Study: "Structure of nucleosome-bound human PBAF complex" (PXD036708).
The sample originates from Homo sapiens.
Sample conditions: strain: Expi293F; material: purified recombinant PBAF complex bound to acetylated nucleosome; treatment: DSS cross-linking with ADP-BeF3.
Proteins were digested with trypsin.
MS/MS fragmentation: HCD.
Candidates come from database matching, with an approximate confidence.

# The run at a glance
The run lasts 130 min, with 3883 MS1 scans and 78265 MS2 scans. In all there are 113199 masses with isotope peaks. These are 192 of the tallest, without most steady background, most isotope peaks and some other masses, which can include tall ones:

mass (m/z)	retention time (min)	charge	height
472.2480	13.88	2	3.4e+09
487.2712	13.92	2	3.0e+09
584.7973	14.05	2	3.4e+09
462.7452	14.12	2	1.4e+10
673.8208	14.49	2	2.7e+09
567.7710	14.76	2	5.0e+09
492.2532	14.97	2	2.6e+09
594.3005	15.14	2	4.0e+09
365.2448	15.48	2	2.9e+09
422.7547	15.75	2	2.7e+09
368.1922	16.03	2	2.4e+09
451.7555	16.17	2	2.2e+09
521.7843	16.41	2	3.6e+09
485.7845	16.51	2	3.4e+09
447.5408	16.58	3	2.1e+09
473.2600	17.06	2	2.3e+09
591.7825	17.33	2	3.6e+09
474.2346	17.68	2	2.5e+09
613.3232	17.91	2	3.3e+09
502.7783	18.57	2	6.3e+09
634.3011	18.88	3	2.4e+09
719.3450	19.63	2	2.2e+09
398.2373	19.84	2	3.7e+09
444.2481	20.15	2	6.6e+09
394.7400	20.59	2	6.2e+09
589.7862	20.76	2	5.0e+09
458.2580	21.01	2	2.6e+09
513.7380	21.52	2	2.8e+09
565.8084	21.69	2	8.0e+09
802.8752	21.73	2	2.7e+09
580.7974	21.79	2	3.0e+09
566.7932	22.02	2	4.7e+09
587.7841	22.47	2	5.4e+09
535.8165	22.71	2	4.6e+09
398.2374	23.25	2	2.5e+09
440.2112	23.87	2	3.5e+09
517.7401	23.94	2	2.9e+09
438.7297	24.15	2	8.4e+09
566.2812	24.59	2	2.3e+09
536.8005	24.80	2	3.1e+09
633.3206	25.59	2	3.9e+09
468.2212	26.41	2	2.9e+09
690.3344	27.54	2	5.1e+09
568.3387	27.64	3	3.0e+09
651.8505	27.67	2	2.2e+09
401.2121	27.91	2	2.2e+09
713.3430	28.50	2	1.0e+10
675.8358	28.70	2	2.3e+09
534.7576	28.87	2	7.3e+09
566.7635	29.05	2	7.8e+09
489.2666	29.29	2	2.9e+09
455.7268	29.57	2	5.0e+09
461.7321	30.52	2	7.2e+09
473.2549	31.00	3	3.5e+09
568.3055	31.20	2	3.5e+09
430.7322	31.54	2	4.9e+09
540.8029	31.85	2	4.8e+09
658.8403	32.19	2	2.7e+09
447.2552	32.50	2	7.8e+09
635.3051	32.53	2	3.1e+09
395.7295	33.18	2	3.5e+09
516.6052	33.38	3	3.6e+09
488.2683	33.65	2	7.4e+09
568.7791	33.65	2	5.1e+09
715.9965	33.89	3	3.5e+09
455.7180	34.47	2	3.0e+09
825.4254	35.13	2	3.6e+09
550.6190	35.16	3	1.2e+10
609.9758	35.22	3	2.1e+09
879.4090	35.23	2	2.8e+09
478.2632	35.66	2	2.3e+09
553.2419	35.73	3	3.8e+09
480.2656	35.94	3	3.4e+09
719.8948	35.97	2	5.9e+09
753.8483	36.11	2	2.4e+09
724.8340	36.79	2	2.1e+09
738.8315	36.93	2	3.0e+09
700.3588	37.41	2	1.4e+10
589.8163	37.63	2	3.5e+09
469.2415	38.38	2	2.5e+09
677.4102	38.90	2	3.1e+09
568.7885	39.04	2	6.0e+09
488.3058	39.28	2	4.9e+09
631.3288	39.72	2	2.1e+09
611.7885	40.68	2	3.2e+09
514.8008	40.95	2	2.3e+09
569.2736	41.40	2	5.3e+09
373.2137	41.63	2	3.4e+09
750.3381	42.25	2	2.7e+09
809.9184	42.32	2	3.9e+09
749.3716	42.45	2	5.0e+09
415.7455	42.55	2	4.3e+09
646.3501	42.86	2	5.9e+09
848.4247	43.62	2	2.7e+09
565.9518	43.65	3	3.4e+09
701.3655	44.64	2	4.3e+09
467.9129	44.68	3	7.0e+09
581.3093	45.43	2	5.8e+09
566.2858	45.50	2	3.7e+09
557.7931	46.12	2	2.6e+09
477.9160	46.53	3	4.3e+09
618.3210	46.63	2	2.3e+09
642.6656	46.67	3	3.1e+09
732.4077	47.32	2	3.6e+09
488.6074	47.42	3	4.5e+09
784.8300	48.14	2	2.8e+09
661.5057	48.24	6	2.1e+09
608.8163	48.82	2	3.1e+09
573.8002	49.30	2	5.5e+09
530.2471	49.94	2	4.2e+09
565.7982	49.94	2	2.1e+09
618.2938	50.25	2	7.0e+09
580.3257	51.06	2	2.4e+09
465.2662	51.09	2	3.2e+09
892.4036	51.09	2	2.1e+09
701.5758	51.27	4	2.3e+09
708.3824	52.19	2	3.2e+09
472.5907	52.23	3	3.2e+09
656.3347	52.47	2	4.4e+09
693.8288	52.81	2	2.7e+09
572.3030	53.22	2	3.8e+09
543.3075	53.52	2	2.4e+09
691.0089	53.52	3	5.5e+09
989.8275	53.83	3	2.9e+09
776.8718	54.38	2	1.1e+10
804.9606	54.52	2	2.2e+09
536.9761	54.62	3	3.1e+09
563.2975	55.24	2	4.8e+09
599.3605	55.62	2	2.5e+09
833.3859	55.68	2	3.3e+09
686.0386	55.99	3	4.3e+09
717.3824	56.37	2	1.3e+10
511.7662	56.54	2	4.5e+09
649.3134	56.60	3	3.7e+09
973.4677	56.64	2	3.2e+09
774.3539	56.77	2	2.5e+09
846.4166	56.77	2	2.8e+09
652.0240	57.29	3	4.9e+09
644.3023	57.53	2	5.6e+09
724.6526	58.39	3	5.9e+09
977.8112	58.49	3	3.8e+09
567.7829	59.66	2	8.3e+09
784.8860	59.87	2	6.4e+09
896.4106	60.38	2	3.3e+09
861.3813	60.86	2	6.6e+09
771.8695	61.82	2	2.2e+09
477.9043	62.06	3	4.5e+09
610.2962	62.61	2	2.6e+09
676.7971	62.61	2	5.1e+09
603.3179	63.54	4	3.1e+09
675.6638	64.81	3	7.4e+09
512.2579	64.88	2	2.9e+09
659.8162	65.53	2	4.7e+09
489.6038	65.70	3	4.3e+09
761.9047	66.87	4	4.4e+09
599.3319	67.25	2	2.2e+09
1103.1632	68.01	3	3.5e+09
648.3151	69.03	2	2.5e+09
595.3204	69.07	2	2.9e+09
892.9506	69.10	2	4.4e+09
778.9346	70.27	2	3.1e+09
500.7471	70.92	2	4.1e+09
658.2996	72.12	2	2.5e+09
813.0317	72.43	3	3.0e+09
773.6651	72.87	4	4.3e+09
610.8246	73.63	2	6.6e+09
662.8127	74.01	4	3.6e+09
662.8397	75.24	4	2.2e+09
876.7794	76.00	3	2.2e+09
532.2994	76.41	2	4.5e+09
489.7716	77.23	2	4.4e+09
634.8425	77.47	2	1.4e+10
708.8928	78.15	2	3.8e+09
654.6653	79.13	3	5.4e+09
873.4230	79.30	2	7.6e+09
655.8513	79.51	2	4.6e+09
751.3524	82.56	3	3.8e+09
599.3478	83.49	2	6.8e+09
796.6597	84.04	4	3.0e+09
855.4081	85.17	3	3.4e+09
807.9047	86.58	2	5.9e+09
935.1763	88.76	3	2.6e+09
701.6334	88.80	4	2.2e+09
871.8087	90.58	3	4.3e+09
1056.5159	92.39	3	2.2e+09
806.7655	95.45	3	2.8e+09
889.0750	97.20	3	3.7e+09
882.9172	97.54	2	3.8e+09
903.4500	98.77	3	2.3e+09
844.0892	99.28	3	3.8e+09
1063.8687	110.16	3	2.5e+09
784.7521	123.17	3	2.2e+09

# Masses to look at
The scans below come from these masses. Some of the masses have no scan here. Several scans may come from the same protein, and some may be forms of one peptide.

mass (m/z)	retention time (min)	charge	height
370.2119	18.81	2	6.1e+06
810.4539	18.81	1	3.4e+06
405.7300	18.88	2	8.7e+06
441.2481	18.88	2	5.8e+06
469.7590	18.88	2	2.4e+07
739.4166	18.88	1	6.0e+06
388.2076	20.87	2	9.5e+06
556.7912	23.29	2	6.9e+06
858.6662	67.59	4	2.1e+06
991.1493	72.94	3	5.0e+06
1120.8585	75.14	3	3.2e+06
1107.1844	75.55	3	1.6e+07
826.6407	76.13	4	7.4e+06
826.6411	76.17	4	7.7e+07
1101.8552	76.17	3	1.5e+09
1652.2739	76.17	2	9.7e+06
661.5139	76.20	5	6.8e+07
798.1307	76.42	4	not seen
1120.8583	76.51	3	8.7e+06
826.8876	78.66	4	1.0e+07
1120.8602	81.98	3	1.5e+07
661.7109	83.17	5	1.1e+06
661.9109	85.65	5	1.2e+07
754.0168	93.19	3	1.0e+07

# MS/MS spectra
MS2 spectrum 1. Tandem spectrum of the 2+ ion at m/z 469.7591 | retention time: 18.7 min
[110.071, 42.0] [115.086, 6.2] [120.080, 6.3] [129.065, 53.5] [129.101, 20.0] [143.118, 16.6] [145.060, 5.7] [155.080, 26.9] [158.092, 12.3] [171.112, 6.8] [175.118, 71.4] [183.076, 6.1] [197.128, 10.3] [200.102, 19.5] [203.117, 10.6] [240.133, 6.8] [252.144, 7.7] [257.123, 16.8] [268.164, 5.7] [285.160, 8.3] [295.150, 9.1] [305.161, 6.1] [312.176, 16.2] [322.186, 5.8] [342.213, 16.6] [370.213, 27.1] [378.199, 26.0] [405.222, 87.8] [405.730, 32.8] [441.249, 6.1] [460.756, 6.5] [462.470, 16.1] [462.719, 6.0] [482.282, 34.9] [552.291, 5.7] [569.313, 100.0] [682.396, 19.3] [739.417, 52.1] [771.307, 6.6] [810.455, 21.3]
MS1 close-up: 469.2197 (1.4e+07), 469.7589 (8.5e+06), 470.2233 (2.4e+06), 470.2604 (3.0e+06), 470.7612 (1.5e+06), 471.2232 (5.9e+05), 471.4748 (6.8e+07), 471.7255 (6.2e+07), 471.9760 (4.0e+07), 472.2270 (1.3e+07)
Possible peptides:
* GAAGLSGLHR | confident
Source protein: Protein polybromo-1 (PBRM1, Q86U86)
Annotated peaks: imm H = 110.07, b2 = 129.07, GL-28 internal = 143.12, SG internal = 145.06, y1-17 = 158.09, GL internal = 171.11, y1 = 175.12, b3 = 200.10, b4 = 257.12, y5^2+ = 285.16, y2-17 = 295.15, y2 = 312.18, y8^2+ = 405.73, y9^2+ = 441.25, prec-18^2+ = 460.76, y4 = 482.28, y5-17 = 552.29, y5 = 569.31, y6 = 682.40, y7 = 739.42, y8 = 810.46

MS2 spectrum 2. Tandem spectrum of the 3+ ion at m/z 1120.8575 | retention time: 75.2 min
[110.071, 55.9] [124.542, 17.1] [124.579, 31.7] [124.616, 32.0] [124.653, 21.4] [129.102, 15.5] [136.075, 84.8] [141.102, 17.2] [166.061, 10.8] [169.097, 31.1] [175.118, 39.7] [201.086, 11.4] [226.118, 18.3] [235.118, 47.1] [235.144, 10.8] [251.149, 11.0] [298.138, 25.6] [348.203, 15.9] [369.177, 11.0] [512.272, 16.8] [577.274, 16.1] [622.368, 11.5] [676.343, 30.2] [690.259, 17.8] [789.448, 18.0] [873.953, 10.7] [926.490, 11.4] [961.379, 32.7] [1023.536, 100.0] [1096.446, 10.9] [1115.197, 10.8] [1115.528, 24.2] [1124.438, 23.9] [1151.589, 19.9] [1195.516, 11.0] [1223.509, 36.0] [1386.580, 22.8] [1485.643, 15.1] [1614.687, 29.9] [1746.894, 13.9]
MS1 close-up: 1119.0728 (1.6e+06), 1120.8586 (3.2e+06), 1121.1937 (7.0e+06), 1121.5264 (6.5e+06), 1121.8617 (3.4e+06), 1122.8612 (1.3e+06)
Possible peptides:
* NSMYH(cam)VGDYVYVEPAEANLQPHIVC(cam)IER | unlikely
* NSM(cam)YHVGDYVYVEPAEANLQPHIVC(cam)IER | unlikely
Source protein: Protein polybromo-1 (PBRM1, Q86U86), if the peptide is right
Annotated peaks, assuming the first: imm H = 110.07, imm Y = 136.08, PA-28 internal = 141.10, PA internal = 169.10, y1 = 175.12, AE internal = 201.09, QP internal = 226.12, PH internal = 235.12, HI internal = 251.15, EPA internal = 298.14, PHI internal = 348.20, PAEA internal = 369.18, y8^2+ = 512.27, y4 = 577.27, y5 = 676.34, b5 = 690.26, y15^2+ = 873.95, y7 = 926.49, b8 = 961.38, y8 = 1023.54, a9 = 1096.45, prec-17^3+ = 1115.20, prec-17^3+ iso1 = 1115.53, b9 = 1124.44, y9 = 1151.59, a10 = 1195.52, b10 = 1223.51, b11 = 1386.58, b12 = 1485.64, b13 = 1614.69, y15 = 1746.89

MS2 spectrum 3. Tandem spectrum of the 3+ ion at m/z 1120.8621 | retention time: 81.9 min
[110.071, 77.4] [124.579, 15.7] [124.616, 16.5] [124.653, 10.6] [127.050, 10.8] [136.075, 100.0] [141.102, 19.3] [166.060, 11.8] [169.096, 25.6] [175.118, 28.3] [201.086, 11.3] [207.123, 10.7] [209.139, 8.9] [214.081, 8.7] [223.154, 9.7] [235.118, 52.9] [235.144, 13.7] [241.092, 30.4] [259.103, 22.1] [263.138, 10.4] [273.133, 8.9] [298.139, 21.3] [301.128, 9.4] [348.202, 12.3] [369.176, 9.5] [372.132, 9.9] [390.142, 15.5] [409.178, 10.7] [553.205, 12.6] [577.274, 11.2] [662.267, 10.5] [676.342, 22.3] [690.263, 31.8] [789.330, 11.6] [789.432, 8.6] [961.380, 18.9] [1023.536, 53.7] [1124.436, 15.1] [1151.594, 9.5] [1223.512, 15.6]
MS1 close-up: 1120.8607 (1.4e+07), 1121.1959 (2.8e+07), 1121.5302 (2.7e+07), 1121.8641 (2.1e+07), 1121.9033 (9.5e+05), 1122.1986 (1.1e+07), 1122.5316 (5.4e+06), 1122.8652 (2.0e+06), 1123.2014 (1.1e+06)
Possible peptides:
* (cam)-NSMYHVGDYVYVEPAEANLQPHIVC(cam)IER | likely
Source protein: Protein polybromo-1 (PBRM1, Q86U86), if the peptide is right
Annotated peaks: imm H = 110.07, imm Y = 136.08, PA-28 internal = 141.10, PA internal = 169.10, y1 = 175.12, AE internal = 201.09, PH-28 internal = 207.12, PH internal = 235.12, YV-28 internal = 235.14, b2-18 = 241.09, b2 = 259.10, YV internal = 263.14, YH-28 internal = 273.13, EPA internal = 298.14, YH internal = 301.13, PHI internal = 348.20, PAEA internal = 369.18, b3-18 = 372.13, b3 = 390.14, HVGD internal = 409.18, b4 = 553.21, y4 = 577.27, a5 = 662.27, y5 = 676.34, b5 = 690.26, b6 = 789.33, y6 = 789.43, b8 = 961.38, y8 = 1023.54, b9 = 1124.44, y9 = 1151.59, b10 = 1223.51

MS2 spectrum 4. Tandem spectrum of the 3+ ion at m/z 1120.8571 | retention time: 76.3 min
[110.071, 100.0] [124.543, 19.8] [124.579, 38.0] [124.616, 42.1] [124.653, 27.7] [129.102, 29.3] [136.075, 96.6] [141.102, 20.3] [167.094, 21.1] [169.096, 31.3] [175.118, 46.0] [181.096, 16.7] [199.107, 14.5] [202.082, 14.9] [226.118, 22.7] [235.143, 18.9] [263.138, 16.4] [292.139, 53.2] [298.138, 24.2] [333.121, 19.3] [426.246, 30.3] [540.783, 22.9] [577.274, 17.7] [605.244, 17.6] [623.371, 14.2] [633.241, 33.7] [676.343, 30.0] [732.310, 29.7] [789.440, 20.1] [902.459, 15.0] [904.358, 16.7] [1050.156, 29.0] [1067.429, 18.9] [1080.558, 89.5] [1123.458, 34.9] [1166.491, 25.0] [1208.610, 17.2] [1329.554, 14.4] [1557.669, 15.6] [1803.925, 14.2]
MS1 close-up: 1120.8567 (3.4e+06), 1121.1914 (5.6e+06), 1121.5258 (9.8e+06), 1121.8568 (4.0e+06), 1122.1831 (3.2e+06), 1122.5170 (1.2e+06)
Possible peptides:
* NSMYHVGDYVYVEPAEANLQPH(cam)IVC(cam)IER | likely
Source protein: Protein polybromo-1 (PBRM1, Q86U86), if the peptide is right
Annotated peaks: imm H = 110.07, imm Y = 136.08, PA-28 internal = 141.10, PA internal = 169.10, y1 = 175.12, b2 = 202.08, QP internal = 226.12, YV-28 internal = 235.14, YV internal = 263.14, PH(cam) internal = 292.14, EPA internal = 298.14, b3 = 333.12, y8^2+ = 540.78, y4 = 577.27, a5 = 605.24, b5 = 633.24, y5 = 676.34, b6 = 732.31, y15^2+ = 902.46, b8 = 904.36, b9 = 1067.43, y8 = 1080.56, b10 = 1166.49, y9 = 1208.61, b11 = 1329.55, b13 = 1557.67, y15 = 1803.93

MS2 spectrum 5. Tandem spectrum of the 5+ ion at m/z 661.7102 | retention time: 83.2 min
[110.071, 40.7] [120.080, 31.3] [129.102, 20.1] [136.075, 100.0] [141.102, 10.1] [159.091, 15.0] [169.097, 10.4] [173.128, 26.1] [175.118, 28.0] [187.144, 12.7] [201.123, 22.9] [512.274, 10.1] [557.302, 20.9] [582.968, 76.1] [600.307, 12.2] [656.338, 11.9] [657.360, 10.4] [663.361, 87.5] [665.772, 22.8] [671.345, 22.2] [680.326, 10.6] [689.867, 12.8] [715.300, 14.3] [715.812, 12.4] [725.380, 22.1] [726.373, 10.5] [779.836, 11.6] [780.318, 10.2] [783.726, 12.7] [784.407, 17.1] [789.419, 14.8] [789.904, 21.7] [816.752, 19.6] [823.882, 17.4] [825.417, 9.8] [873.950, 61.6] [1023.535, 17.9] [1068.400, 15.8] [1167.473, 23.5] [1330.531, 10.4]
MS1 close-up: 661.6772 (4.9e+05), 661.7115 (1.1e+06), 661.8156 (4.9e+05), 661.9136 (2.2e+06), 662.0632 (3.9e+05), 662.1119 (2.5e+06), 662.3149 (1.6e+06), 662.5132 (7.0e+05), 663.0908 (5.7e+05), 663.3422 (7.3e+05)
Possible peptides:
* N(deam)SMYHVGDYVYVEPAEANLQPHIVC(cam)IER | likely
Source protein: Protein polybromo-1 (PBRM1, Q86U86), if the peptide is right
Annotated peaks: imm H = 110.07, imm Y = 136.08, PA-28 internal = 141.10, PA internal = 169.10, y1 = 175.12, y8^2+ = 512.27, y15^3+ = 582.97, b11^2+ = 665.77, y11^2+ = 689.87, b12^2+ = 715.30, y12^2+ = 725.38, b13^2+ = 779.84, y6 = 789.42, y13^2+ = 789.90, y14^2+ = 825.42, y15^2+ = 873.95, y8 = 1023.54, b9 = 1068.40, b10 = 1167.47, b11 = 1330.53

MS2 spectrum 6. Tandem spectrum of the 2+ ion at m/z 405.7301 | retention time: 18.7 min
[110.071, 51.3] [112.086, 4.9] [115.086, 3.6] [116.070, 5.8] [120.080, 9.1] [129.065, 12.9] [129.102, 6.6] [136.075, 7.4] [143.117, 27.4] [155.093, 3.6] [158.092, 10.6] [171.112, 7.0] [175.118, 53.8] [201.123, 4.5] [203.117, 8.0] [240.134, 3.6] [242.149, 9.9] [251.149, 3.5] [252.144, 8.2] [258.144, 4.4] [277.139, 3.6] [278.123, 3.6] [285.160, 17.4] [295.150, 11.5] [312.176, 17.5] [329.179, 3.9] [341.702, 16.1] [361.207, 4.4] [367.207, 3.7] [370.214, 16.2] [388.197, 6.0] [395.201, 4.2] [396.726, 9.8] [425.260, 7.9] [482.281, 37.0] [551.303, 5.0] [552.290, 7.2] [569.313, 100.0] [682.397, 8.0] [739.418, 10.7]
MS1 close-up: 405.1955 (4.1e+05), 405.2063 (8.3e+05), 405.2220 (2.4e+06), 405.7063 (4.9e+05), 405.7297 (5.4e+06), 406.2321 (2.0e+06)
Relative to scan 1, the neutral mass is about 128.06 Da lighter. The two peak together, so the shorter may have broken off the longer in the ion source. The peaks in common include scan 1's y1, y2, y4, y5, y5^2+, y6 and y7. Shifted by that mass, divided by the ion's charge: scan 1's b4 to 129.07 (b2 here), y8^2+ to 341.70 (y6^2+ here).
Possible peptides:
* AGLSGLHR | confident
Source protein: Protein polybromo-1 (PBRM1, Q86U86)
Annotated peaks: imm H = 110.07, imm R-17 = 112.09, b2 = 129.07, GL-28 internal = 143.12, y1-17 = 158.09, GL internal = 171.11, y1 = 175.12, LS internal = 201.12, GLS-18 internal = 240.13, b3 = 242.15, LH internal = 251.15, GLS internal = 258.14, y5^2+ = 285.16, y2-17 = 295.15, y2 = 312.18, b4 = 329.18, y6^2+ = 341.70, y7-18^2+ = 361.21, y7^2+ = 370.21, SGLH internal = 395.20, prec-18^2+ = 396.73, y3 = 425.26, y4 = 482.28, y5-18 = 551.30, y5-17 = 552.29, y5 = 569.31, y6 = 682.40, y7 = 739.42

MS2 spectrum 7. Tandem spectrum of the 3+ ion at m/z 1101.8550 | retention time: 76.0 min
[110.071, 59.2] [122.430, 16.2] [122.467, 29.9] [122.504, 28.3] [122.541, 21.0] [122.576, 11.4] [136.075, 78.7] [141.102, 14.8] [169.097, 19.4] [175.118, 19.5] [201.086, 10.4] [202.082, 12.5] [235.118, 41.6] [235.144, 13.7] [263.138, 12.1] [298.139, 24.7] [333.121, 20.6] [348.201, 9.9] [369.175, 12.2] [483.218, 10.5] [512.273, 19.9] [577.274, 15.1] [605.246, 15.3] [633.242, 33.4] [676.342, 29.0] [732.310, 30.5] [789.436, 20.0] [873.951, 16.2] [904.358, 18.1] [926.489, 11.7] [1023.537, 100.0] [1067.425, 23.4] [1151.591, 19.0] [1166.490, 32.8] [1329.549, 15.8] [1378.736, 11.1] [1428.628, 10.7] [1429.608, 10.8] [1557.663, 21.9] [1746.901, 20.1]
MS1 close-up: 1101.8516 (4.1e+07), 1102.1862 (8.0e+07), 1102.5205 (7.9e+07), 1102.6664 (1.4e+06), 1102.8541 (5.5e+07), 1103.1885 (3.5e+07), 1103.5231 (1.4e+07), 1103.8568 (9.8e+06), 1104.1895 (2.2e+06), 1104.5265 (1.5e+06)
Possible peptides:
* NSMYHVGDYVYVEPAEANLQPHIVC(cam)IER | confident
Source protein: Protein polybromo-1 (PBRM1, Q86U86)
Annotated peaks: imm H = 110.07, imm Y = 136.08, PA-28 internal = 141.10, PA internal = 169.10, y1 = 175.12, AE internal = 201.09, b2 = 202.08, PH internal = 235.12, YV-28 internal = 235.14, YV internal = 263.14, EPA internal = 298.14, b3 = 333.12, PHI internal = 348.20, PAEA internal = 369.18, PAEAN internal = 483.22, y8^2+ = 512.27, y4 = 577.27, a5 = 605.25, b5 = 633.24, y5 = 676.34, b6 = 732.31, y15^2+ = 873.95, b8 = 904.36, y7 = 926.49, y8 = 1023.54, b9 = 1067.43, y9 = 1151.59, b10 = 1166.49, b11 = 1329.55, y11 = 1378.74, b12 = 1428.63, b13 = 1557.66, y15 = 1746.90

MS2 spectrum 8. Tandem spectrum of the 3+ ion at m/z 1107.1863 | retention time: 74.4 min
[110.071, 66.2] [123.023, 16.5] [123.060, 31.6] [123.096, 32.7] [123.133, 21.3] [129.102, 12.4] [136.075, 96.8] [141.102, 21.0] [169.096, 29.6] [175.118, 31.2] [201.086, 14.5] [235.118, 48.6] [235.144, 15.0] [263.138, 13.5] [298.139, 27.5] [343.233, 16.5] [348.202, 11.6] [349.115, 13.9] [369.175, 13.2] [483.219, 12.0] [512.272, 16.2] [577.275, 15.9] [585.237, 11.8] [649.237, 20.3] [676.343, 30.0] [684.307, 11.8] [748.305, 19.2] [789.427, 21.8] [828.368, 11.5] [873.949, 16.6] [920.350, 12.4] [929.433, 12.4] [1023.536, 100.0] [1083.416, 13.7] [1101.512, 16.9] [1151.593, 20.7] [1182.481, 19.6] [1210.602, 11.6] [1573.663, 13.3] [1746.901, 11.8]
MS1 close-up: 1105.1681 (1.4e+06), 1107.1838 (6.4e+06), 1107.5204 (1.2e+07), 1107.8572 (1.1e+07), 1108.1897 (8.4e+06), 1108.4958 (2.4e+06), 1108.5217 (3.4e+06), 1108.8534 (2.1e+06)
Against scan 7, this peptide measures about 15.99 Da heavier. The peaks in common include that scan's y1, y4, y5, y8, y8^2+, y9, y15 and y15^2+. Shifted by that mass: scan 7's b3 to 349.12, b5 to 649.24, b6 to 748.31, b8 to 920.35, b9 to 1083.42.
Possible peptides:
* NSM(ox)YHVGDYVYVEPAEANLQPHIVC(cam)IER | probable
Source protein: Protein polybromo-1 (PBRM1, Q86U86)
Annotated peaks: imm H = 110.07, imm Y = 136.08, PA-28 internal = 141.10, PA internal = 169.10, y1 = 175.12, AE internal = 201.09, PH internal = 235.12, YV-28 internal = 235.14, YV internal = 263.14, EPA internal = 298.14, PHI internal = 348.20, b3 = 349.12, PAEA internal = 369.18, PAEAN internal = 483.22, y8^2+ = 512.27, y4 = 577.28, b5-64 = 585.24, b5 = 649.24, y5 = 676.34, b6-64 = 684.31, b6 = 748.31, y6 = 789.43, y15^2+ = 873.95, b8 = 920.35, y8 = 1023.54, b9 = 1083.42, prec-17^3+ = 1101.51, y9 = 1151.59, b10 = 1182.48, b13 = 1573.66, y15 = 1746.90

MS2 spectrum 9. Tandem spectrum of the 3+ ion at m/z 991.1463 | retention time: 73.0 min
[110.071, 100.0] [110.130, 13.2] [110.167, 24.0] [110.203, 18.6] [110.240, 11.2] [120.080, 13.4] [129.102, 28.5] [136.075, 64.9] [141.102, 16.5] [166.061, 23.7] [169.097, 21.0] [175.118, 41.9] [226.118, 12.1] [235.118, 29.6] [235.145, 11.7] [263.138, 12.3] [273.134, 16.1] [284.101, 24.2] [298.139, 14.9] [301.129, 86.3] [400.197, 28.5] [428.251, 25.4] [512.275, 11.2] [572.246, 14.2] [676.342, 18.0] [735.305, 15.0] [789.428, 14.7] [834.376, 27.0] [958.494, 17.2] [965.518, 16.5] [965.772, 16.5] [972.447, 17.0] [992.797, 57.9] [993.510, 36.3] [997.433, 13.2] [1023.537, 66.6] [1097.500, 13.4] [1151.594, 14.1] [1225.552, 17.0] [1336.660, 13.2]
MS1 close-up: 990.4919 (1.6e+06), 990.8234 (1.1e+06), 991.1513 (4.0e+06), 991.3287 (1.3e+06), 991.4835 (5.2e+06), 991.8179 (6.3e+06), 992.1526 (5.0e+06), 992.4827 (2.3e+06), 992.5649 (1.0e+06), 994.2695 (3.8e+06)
Against scan 7, this peptide measures about 332.13 Da lighter. Shared peaks include scan 7's y1, y5, y8, y8^2+ and y9. Shifted by that mass: scan 7's b8 to 572.25 (b5 here), b9 to 735.31 (b6 here), b10 to 834.38 (b7 here), b11 to 997.43 (b8 here), b13 to 1225.55 (b10 here).
Possible peptides:
* YHVGDYVYVEPAEANLQPHIVC(cam)IER | confident
Source protein: Protein polybromo-1 (PBRM1, Q86U86)
Annotated peaks: imm H = 110.07, imm Y = 136.08, PA-28 internal = 141.10, PA internal = 169.10, y1 = 175.12, QP internal = 226.12, PH internal = 235.12, YV-28 internal = 235.15, YV internal = 263.14, a2 = 273.13, EPA internal = 298.14, b2 = 301.13, b3 = 400.20, y8^2+ = 512.28, b5 = 572.25, y5 = 676.34, b6 = 735.31, y6 = 789.43, b7 = 834.38, b8 = 997.43, y8 = 1023.54, y9 = 1151.59, b10 = 1225.55

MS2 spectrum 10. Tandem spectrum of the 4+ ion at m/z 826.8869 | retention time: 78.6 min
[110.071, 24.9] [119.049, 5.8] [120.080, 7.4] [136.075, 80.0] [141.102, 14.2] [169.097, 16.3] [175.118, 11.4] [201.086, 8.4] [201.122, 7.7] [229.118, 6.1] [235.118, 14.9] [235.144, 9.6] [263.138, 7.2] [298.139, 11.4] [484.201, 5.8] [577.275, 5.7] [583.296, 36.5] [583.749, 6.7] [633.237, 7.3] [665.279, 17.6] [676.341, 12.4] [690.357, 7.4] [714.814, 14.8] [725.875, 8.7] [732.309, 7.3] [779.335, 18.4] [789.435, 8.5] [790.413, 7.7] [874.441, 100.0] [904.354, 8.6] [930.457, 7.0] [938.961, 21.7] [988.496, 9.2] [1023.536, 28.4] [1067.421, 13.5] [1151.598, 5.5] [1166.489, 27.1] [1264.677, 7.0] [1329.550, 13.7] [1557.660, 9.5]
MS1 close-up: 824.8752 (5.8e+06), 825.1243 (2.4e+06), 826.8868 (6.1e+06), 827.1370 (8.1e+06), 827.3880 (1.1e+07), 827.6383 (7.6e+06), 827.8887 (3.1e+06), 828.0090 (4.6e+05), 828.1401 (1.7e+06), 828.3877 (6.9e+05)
Compared with scan 7, the neutral mass is about 0.98 Da heavier. Recurring here: that scan's b10, b11, b13, y1, y4, y5, y8 and y9. Moved by the same mass, divided by the ion's charge: that scan's y15^2+ to 874.44.
Possible peptides:
* NSMYHVGDYVYVEPAEAN(deam)LQPHIVC(cam)IER | confident
Source protein: Protein polybromo-1 (PBRM1, Q86U86)
Annotated peaks: imm H = 110.07, imm Y = 136.08, PA-28 internal = 141.10, PA internal = 169.10, y1 = 175.12, AE internal = 201.09, VE-28 internal = 201.12, VE internal = 229.12, PH internal = 235.12, YV-28 internal = 235.14, YV internal = 263.14, EPA internal = 298.14, PAEAN(deam) internal = 484.20, y4 = 577.28, y15^3+ = 583.30, b10^2+ = 583.75, b5 = 633.24, b11^2+ = 665.28, y5 = 676.34, y11^2+ = 690.36, b12^2+ = 714.81, y12^2+ = 725.88, b6 = 732.31, b13^2+ = 779.34, y15^2+ = 874.44, b8 = 904.35, y16^2+ = 938.96, y17^2+ = 988.50, y8 = 1023.54, b9 = 1067.42, y9 = 1151.60, b10 = 1166.49, y10 = 1264.68, b11 = 1329.55, b13 = 1557.66

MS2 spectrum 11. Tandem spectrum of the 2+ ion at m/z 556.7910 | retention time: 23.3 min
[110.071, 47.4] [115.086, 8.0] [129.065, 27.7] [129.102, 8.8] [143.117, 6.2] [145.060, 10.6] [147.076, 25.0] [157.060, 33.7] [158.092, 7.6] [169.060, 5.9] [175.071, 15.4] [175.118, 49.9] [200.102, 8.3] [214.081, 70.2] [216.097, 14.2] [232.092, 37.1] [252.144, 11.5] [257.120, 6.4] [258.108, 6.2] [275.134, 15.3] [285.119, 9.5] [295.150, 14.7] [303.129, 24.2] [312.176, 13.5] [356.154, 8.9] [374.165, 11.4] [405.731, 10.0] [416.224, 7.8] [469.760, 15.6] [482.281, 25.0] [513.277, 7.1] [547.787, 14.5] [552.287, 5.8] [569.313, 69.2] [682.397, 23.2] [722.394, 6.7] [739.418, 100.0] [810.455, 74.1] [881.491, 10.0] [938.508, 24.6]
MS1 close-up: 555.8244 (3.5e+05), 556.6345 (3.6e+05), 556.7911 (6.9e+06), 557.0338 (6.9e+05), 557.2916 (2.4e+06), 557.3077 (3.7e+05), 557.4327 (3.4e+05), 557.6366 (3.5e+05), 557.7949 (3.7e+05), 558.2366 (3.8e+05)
Relative to scan 1, this peptide measures about 174.06 Da heavier. Shared peaks include scan 1's y1, y2, y4, y5, y6, y7, y8 and y8^2+. Shifted by that mass: scan 1's b2 to 303.13 (b4 here), b3 to 374.17 (b5 here).
Possible peptides:
* SSGAAGLSGLHR | confident
Source protein: Protein polybromo-1 (PBRM1, Q86U86)
Annotated peaks: imm H = 110.07, GA internal = 129.07, SG internal = 145.06, a2 = 147.08, b2-18 = 157.06, y1-17 = 158.09, b2 = 175.07, y1 = 175.12, GAA internal = 200.10, b3-18 = 214.08, SGA internal = 216.10, b3 = 232.09, a4 = 275.13, b4-18 = 285.12, y2-17 = 295.15, b4 = 303.13, y2 = 312.18, b5-18 = 356.15, b5 = 374.17, y8^2+ = 405.73, y10^2+ = 469.76, y4 = 482.28, y11^2+ = 513.28, prec-18^2+ = 547.79, y5-17 = 552.29, y5 = 569.31, y6 = 682.40, y7-17 = 722.39, y7 = 739.42, y8 = 810.46, y9 = 881.49, y10 = 938.51

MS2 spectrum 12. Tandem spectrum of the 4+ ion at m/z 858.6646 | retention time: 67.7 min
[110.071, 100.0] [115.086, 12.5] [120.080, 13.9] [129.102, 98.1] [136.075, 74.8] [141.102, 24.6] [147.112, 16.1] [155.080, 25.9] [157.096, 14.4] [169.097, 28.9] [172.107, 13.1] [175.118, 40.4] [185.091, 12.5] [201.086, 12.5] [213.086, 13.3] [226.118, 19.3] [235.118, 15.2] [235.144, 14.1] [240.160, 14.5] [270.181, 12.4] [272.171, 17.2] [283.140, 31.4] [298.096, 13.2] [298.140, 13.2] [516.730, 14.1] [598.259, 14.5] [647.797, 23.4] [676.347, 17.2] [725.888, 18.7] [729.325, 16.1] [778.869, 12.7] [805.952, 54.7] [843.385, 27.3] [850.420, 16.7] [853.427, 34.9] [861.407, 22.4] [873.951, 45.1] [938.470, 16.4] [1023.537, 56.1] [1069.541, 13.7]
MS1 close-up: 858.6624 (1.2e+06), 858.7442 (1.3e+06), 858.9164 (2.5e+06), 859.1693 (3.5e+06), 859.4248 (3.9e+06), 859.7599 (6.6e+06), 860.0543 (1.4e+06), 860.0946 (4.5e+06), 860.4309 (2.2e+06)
Against scan 7, this peptide measures about 128.09 Da heavier. Shared peaks include scan 7's y1, y5, y8 and y15^2+.
Possible peptides:
* KNSMYHVGDYVYVEPAEANLQPHIVC(cam)IER | probable
Source protein: Protein polybromo-1 (PBRM1, Q86U86)
Annotated peaks: imm H = 110.07, VG-28 internal = 129.10, imm Y = 136.08, PA-28 internal = 141.10, VG internal = 157.10, PA internal = 169.10, y1 = 175.12, AE internal = 201.09, b2-17 = 226.12, PH internal = 235.12, EPA internal = 298.14, b9^2+ = 516.73, b10^2+ = 598.26, b11^2+ = 647.80, y5 = 676.35, b12^2+ = 729.33, b13^2+ = 778.87, b14^2+ = 843.39, y15^2+ = 873.95, y16^2+ = 938.47, y8 = 1023.54, y18^2+ = 1069.54

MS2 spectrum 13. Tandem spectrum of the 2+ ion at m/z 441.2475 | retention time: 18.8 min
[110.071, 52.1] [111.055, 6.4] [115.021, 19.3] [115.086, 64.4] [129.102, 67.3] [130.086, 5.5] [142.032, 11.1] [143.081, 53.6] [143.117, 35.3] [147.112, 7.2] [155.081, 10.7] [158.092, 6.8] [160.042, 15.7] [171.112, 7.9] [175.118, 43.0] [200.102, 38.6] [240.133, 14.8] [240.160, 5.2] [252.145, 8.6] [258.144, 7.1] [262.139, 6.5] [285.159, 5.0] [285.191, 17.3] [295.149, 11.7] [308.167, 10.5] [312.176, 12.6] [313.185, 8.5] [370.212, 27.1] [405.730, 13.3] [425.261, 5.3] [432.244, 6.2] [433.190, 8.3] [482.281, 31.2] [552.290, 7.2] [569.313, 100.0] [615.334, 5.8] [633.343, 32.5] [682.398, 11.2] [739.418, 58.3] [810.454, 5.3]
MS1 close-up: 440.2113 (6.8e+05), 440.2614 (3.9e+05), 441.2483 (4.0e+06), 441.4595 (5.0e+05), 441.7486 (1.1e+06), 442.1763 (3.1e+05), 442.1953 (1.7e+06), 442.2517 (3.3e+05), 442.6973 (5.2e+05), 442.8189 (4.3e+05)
Compared with scan 1, the neutral mass is about 57.02 Da lighter. The two peak together, so the shorter may have broken off the longer in the ion source. Shared peaks include scan 1's y2, y4, y5, y5^2+, y6, y7, y8 and y8^2+. Shifted by that mass: that scan's b3 to 143.08 (b2 here), b4 to 200.10 (b3 here).
Possible peptides:
* AAGLSGLHR | confident
Source protein: Protein polybromo-1 (PBRM1, Q86U86)
Annotated peaks: imm H = 110.07, a2 = 115.09, b2 = 143.08, GL-28 internal = 143.12, y1-17 = 158.09, GL internal = 171.11, y1 = 175.12, b3 = 200.10, GLS-18 internal = 240.13, GLS internal = 258.14, y5^2+ = 285.16, a4 = 285.19, y2-17 = 295.15, y2 = 312.18, b4 = 313.19, y7^2+ = 370.21, y8^2+ = 405.73, y3 = 425.26, prec-18^2+ = 432.24, y4 = 482.28, y5-17 = 552.29, y5 = 569.31, y6 = 682.40, y7 = 739.42, y8 = 810.45

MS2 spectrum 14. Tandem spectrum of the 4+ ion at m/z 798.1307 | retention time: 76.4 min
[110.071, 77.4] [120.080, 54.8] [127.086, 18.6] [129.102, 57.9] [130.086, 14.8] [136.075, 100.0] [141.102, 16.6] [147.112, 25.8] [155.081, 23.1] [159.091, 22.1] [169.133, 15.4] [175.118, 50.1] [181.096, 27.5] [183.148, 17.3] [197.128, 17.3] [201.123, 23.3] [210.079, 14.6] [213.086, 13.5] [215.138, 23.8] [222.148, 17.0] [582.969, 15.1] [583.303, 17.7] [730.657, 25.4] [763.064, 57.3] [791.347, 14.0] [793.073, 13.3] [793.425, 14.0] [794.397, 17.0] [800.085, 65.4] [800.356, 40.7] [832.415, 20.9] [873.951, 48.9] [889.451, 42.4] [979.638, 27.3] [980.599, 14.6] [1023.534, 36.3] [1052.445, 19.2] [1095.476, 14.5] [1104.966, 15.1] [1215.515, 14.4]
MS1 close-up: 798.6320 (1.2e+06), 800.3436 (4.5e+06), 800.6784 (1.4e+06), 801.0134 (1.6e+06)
Compared with scan 7, this peptide measures about 114.05 Da lighter. The peaks in common include that scan's y1, y8 and y15^2+. Shifted by that mass: scan 7's b10 to 1052.45 (b9 here), b11 to 1215.52 (b10 here).
Possible peptides:
* SMYHVGDYVYVEPAEANLQPHIVC(cam)IER | possible
Source protein: Protein polybromo-1 (PBRM1, Q86U86), if the peptide is right
Annotated peaks: imm H = 110.07, imm Y = 136.08, y1 = 175.12, y15^3+ = 582.97, y15^3+ iso1 = 583.30, y15^2+ = 873.95, y8 = 1023.53, b9 = 1052.45, b10 = 1215.52

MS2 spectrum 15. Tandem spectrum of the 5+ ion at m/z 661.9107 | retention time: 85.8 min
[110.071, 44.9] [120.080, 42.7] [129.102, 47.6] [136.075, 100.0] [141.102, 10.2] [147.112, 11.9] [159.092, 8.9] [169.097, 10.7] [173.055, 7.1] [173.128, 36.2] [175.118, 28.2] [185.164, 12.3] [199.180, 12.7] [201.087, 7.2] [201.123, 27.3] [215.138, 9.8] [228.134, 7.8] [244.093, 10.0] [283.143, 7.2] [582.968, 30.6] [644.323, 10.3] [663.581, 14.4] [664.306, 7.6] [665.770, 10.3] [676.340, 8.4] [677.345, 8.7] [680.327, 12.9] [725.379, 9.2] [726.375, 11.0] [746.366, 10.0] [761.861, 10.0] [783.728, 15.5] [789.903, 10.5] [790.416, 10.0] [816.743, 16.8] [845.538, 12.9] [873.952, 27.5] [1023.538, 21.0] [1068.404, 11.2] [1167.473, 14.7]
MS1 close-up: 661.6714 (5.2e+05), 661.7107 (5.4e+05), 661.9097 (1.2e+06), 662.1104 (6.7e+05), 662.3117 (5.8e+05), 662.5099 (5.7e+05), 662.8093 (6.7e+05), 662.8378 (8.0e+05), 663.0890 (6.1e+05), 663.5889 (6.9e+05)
Possible peptides:
* N(deam)SMYHVGDYVYVEPAEANLQPHIVC(cam)IER as its M+1 isotope | likely
Source protein: Protein polybromo-1 (PBRM1, Q86U86), if the peptide is right
Annotated peaks: imm H = 110.07, imm Y = 136.08, PA-28 internal = 141.10, PA internal = 169.10, GD internal = 173.06, y1 = 175.12, AE internal = 201.09, NL internal = 228.13, y15^3+ = 582.97, b11^2+ = 665.77, y5 = 676.34, y5 iso1 = 677.35, y12^2+ = 725.38, y13^2+ = 789.90, y15^2+ = 873.95, y8 = 1023.54, b9 = 1068.40, b10 = 1167.47

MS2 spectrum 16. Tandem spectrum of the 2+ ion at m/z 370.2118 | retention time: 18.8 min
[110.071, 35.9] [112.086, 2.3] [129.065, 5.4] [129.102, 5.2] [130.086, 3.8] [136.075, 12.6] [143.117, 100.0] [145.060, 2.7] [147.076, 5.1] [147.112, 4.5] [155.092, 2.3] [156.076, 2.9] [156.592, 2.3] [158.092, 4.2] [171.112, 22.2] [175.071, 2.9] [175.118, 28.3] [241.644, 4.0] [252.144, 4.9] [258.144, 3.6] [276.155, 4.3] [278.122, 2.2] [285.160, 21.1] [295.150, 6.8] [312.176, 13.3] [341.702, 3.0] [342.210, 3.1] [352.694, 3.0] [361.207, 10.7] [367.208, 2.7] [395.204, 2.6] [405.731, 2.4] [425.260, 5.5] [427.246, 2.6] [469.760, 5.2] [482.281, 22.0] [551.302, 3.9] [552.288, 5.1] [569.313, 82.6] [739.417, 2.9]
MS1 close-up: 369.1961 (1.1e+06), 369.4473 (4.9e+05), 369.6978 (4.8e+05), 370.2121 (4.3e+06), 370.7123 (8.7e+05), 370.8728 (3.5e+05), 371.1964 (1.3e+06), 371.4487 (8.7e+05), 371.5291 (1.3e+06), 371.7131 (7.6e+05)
Relative to scan 6, this peptide measures about 71.04 Da lighter. Shared peaks include scan 6's y1, y2, y3, y4, y5, y5^2+ and y6^2+. Moved by the same mass: scan 6's b3 to 171.11 (b2 here), b4 to 258.14 (b3 here).
Possible peptides:
* GLSGLHR | confident
Source protein: Protein polybromo-1 (PBRM1, Q86U86)
Annotated peaks: imm H = 110.07, imm R-17 = 112.09, a2 = 143.12, SG internal = 145.06, y1-17 = 158.09, b2 = 171.11, y1 = 175.12, y4^2+ = 241.64, b3 = 258.14, y5-18^2+ = 276.16, y5^2+ = 285.16, y2-17 = 295.15, y2 = 312.18, y6^2+ = 341.70, prec-18^2+ = 361.21, SGLH internal = 395.20, y3 = 425.26, y4 = 482.28, y5-18 = 551.30, y5-17 = 552.29, y5 = 569.31, prec = 739.42

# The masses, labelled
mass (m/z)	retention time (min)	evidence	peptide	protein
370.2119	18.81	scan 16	GLSGLHR	PBRM1
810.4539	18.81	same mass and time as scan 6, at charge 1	AGLSGLHR	PBRM1
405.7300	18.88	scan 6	AGLSGLHR	PBRM1
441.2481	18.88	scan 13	AAGLSGLHR	PBRM1
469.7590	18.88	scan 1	GAAGLSGLHR	PBRM1
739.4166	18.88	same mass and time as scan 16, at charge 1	GLSGLHR	PBRM1
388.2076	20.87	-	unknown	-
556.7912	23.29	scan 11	SSGAAGLSGLHR	PBRM1
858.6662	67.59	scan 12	KNSMYHVGDYVYVEPAEANLQPHIVC(cam)IER	PBRM1
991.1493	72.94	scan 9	YHVGDYVYVEPAEANLQPHIVC(cam)IER	PBRM1
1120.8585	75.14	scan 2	NSMYH(cam)VGDYVYVEPAEANLQPHIVC(cam)IER (only a guess)	PBRM1, if the peptide is right
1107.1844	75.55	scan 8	NSM(ox)YHVGDYVYVEPAEANLQPHIVC(cam)IER	PBRM1
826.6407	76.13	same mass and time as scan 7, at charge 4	NSMYHVGDYVYVEPAEANLQPHIVC(cam)IER	PBRM1
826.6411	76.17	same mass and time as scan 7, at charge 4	NSMYHVGDYVYVEPAEANLQPHIVC(cam)IER	PBRM1
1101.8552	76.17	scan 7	NSMYHVGDYVYVEPAEANLQPHIVC(cam)IER	PBRM1
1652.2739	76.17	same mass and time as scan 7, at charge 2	NSMYHVGDYVYVEPAEANLQPHIVC(cam)IER	PBRM1
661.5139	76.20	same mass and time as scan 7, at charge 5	NSMYHVGDYVYVEPAEANLQPHIVC(cam)IER	PBRM1
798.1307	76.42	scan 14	SMYHVGDYVYVEPAEANLQPHIVC(cam)IER (uncertain)	PBRM1, if the peptide is right
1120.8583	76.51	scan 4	NSMYHVGDYVYVEPAEANLQPH(cam)IVC(cam)IER (uncertain)	PBRM1, if the peptide is right
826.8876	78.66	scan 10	NSMYHVGDYVYVEPAEAN(deam)LQPHIVC(cam)IER	PBRM1
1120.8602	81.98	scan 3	(cam)-NSMYHVGDYVYVEPAEANLQPHIVC(cam)IER (uncertain)	PBRM1, if the peptide is right
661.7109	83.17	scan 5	N(deam)SMYHVGDYVYVEPAEANLQPHIVC(cam)IER (uncertain)	PBRM1, if the peptide is right
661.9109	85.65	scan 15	N(deam)SMYHVGDYVYVEPAEANLQPHIVC(cam)IER as its M+1 isotope (uncertain)	PBRM1, if the peptide is right
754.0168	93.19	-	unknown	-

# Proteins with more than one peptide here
- Scans 1, 6, 7, 8, 9, 10, 11, 12, 13 and 16: 8 peptides of Protein polybromo-1 (PBRM1, Q86U86). These scans cover residues 934-945 and 954-982 of its 1689 residues. Scans 2, 3, 4, 5, 14 and 15 may belong here too.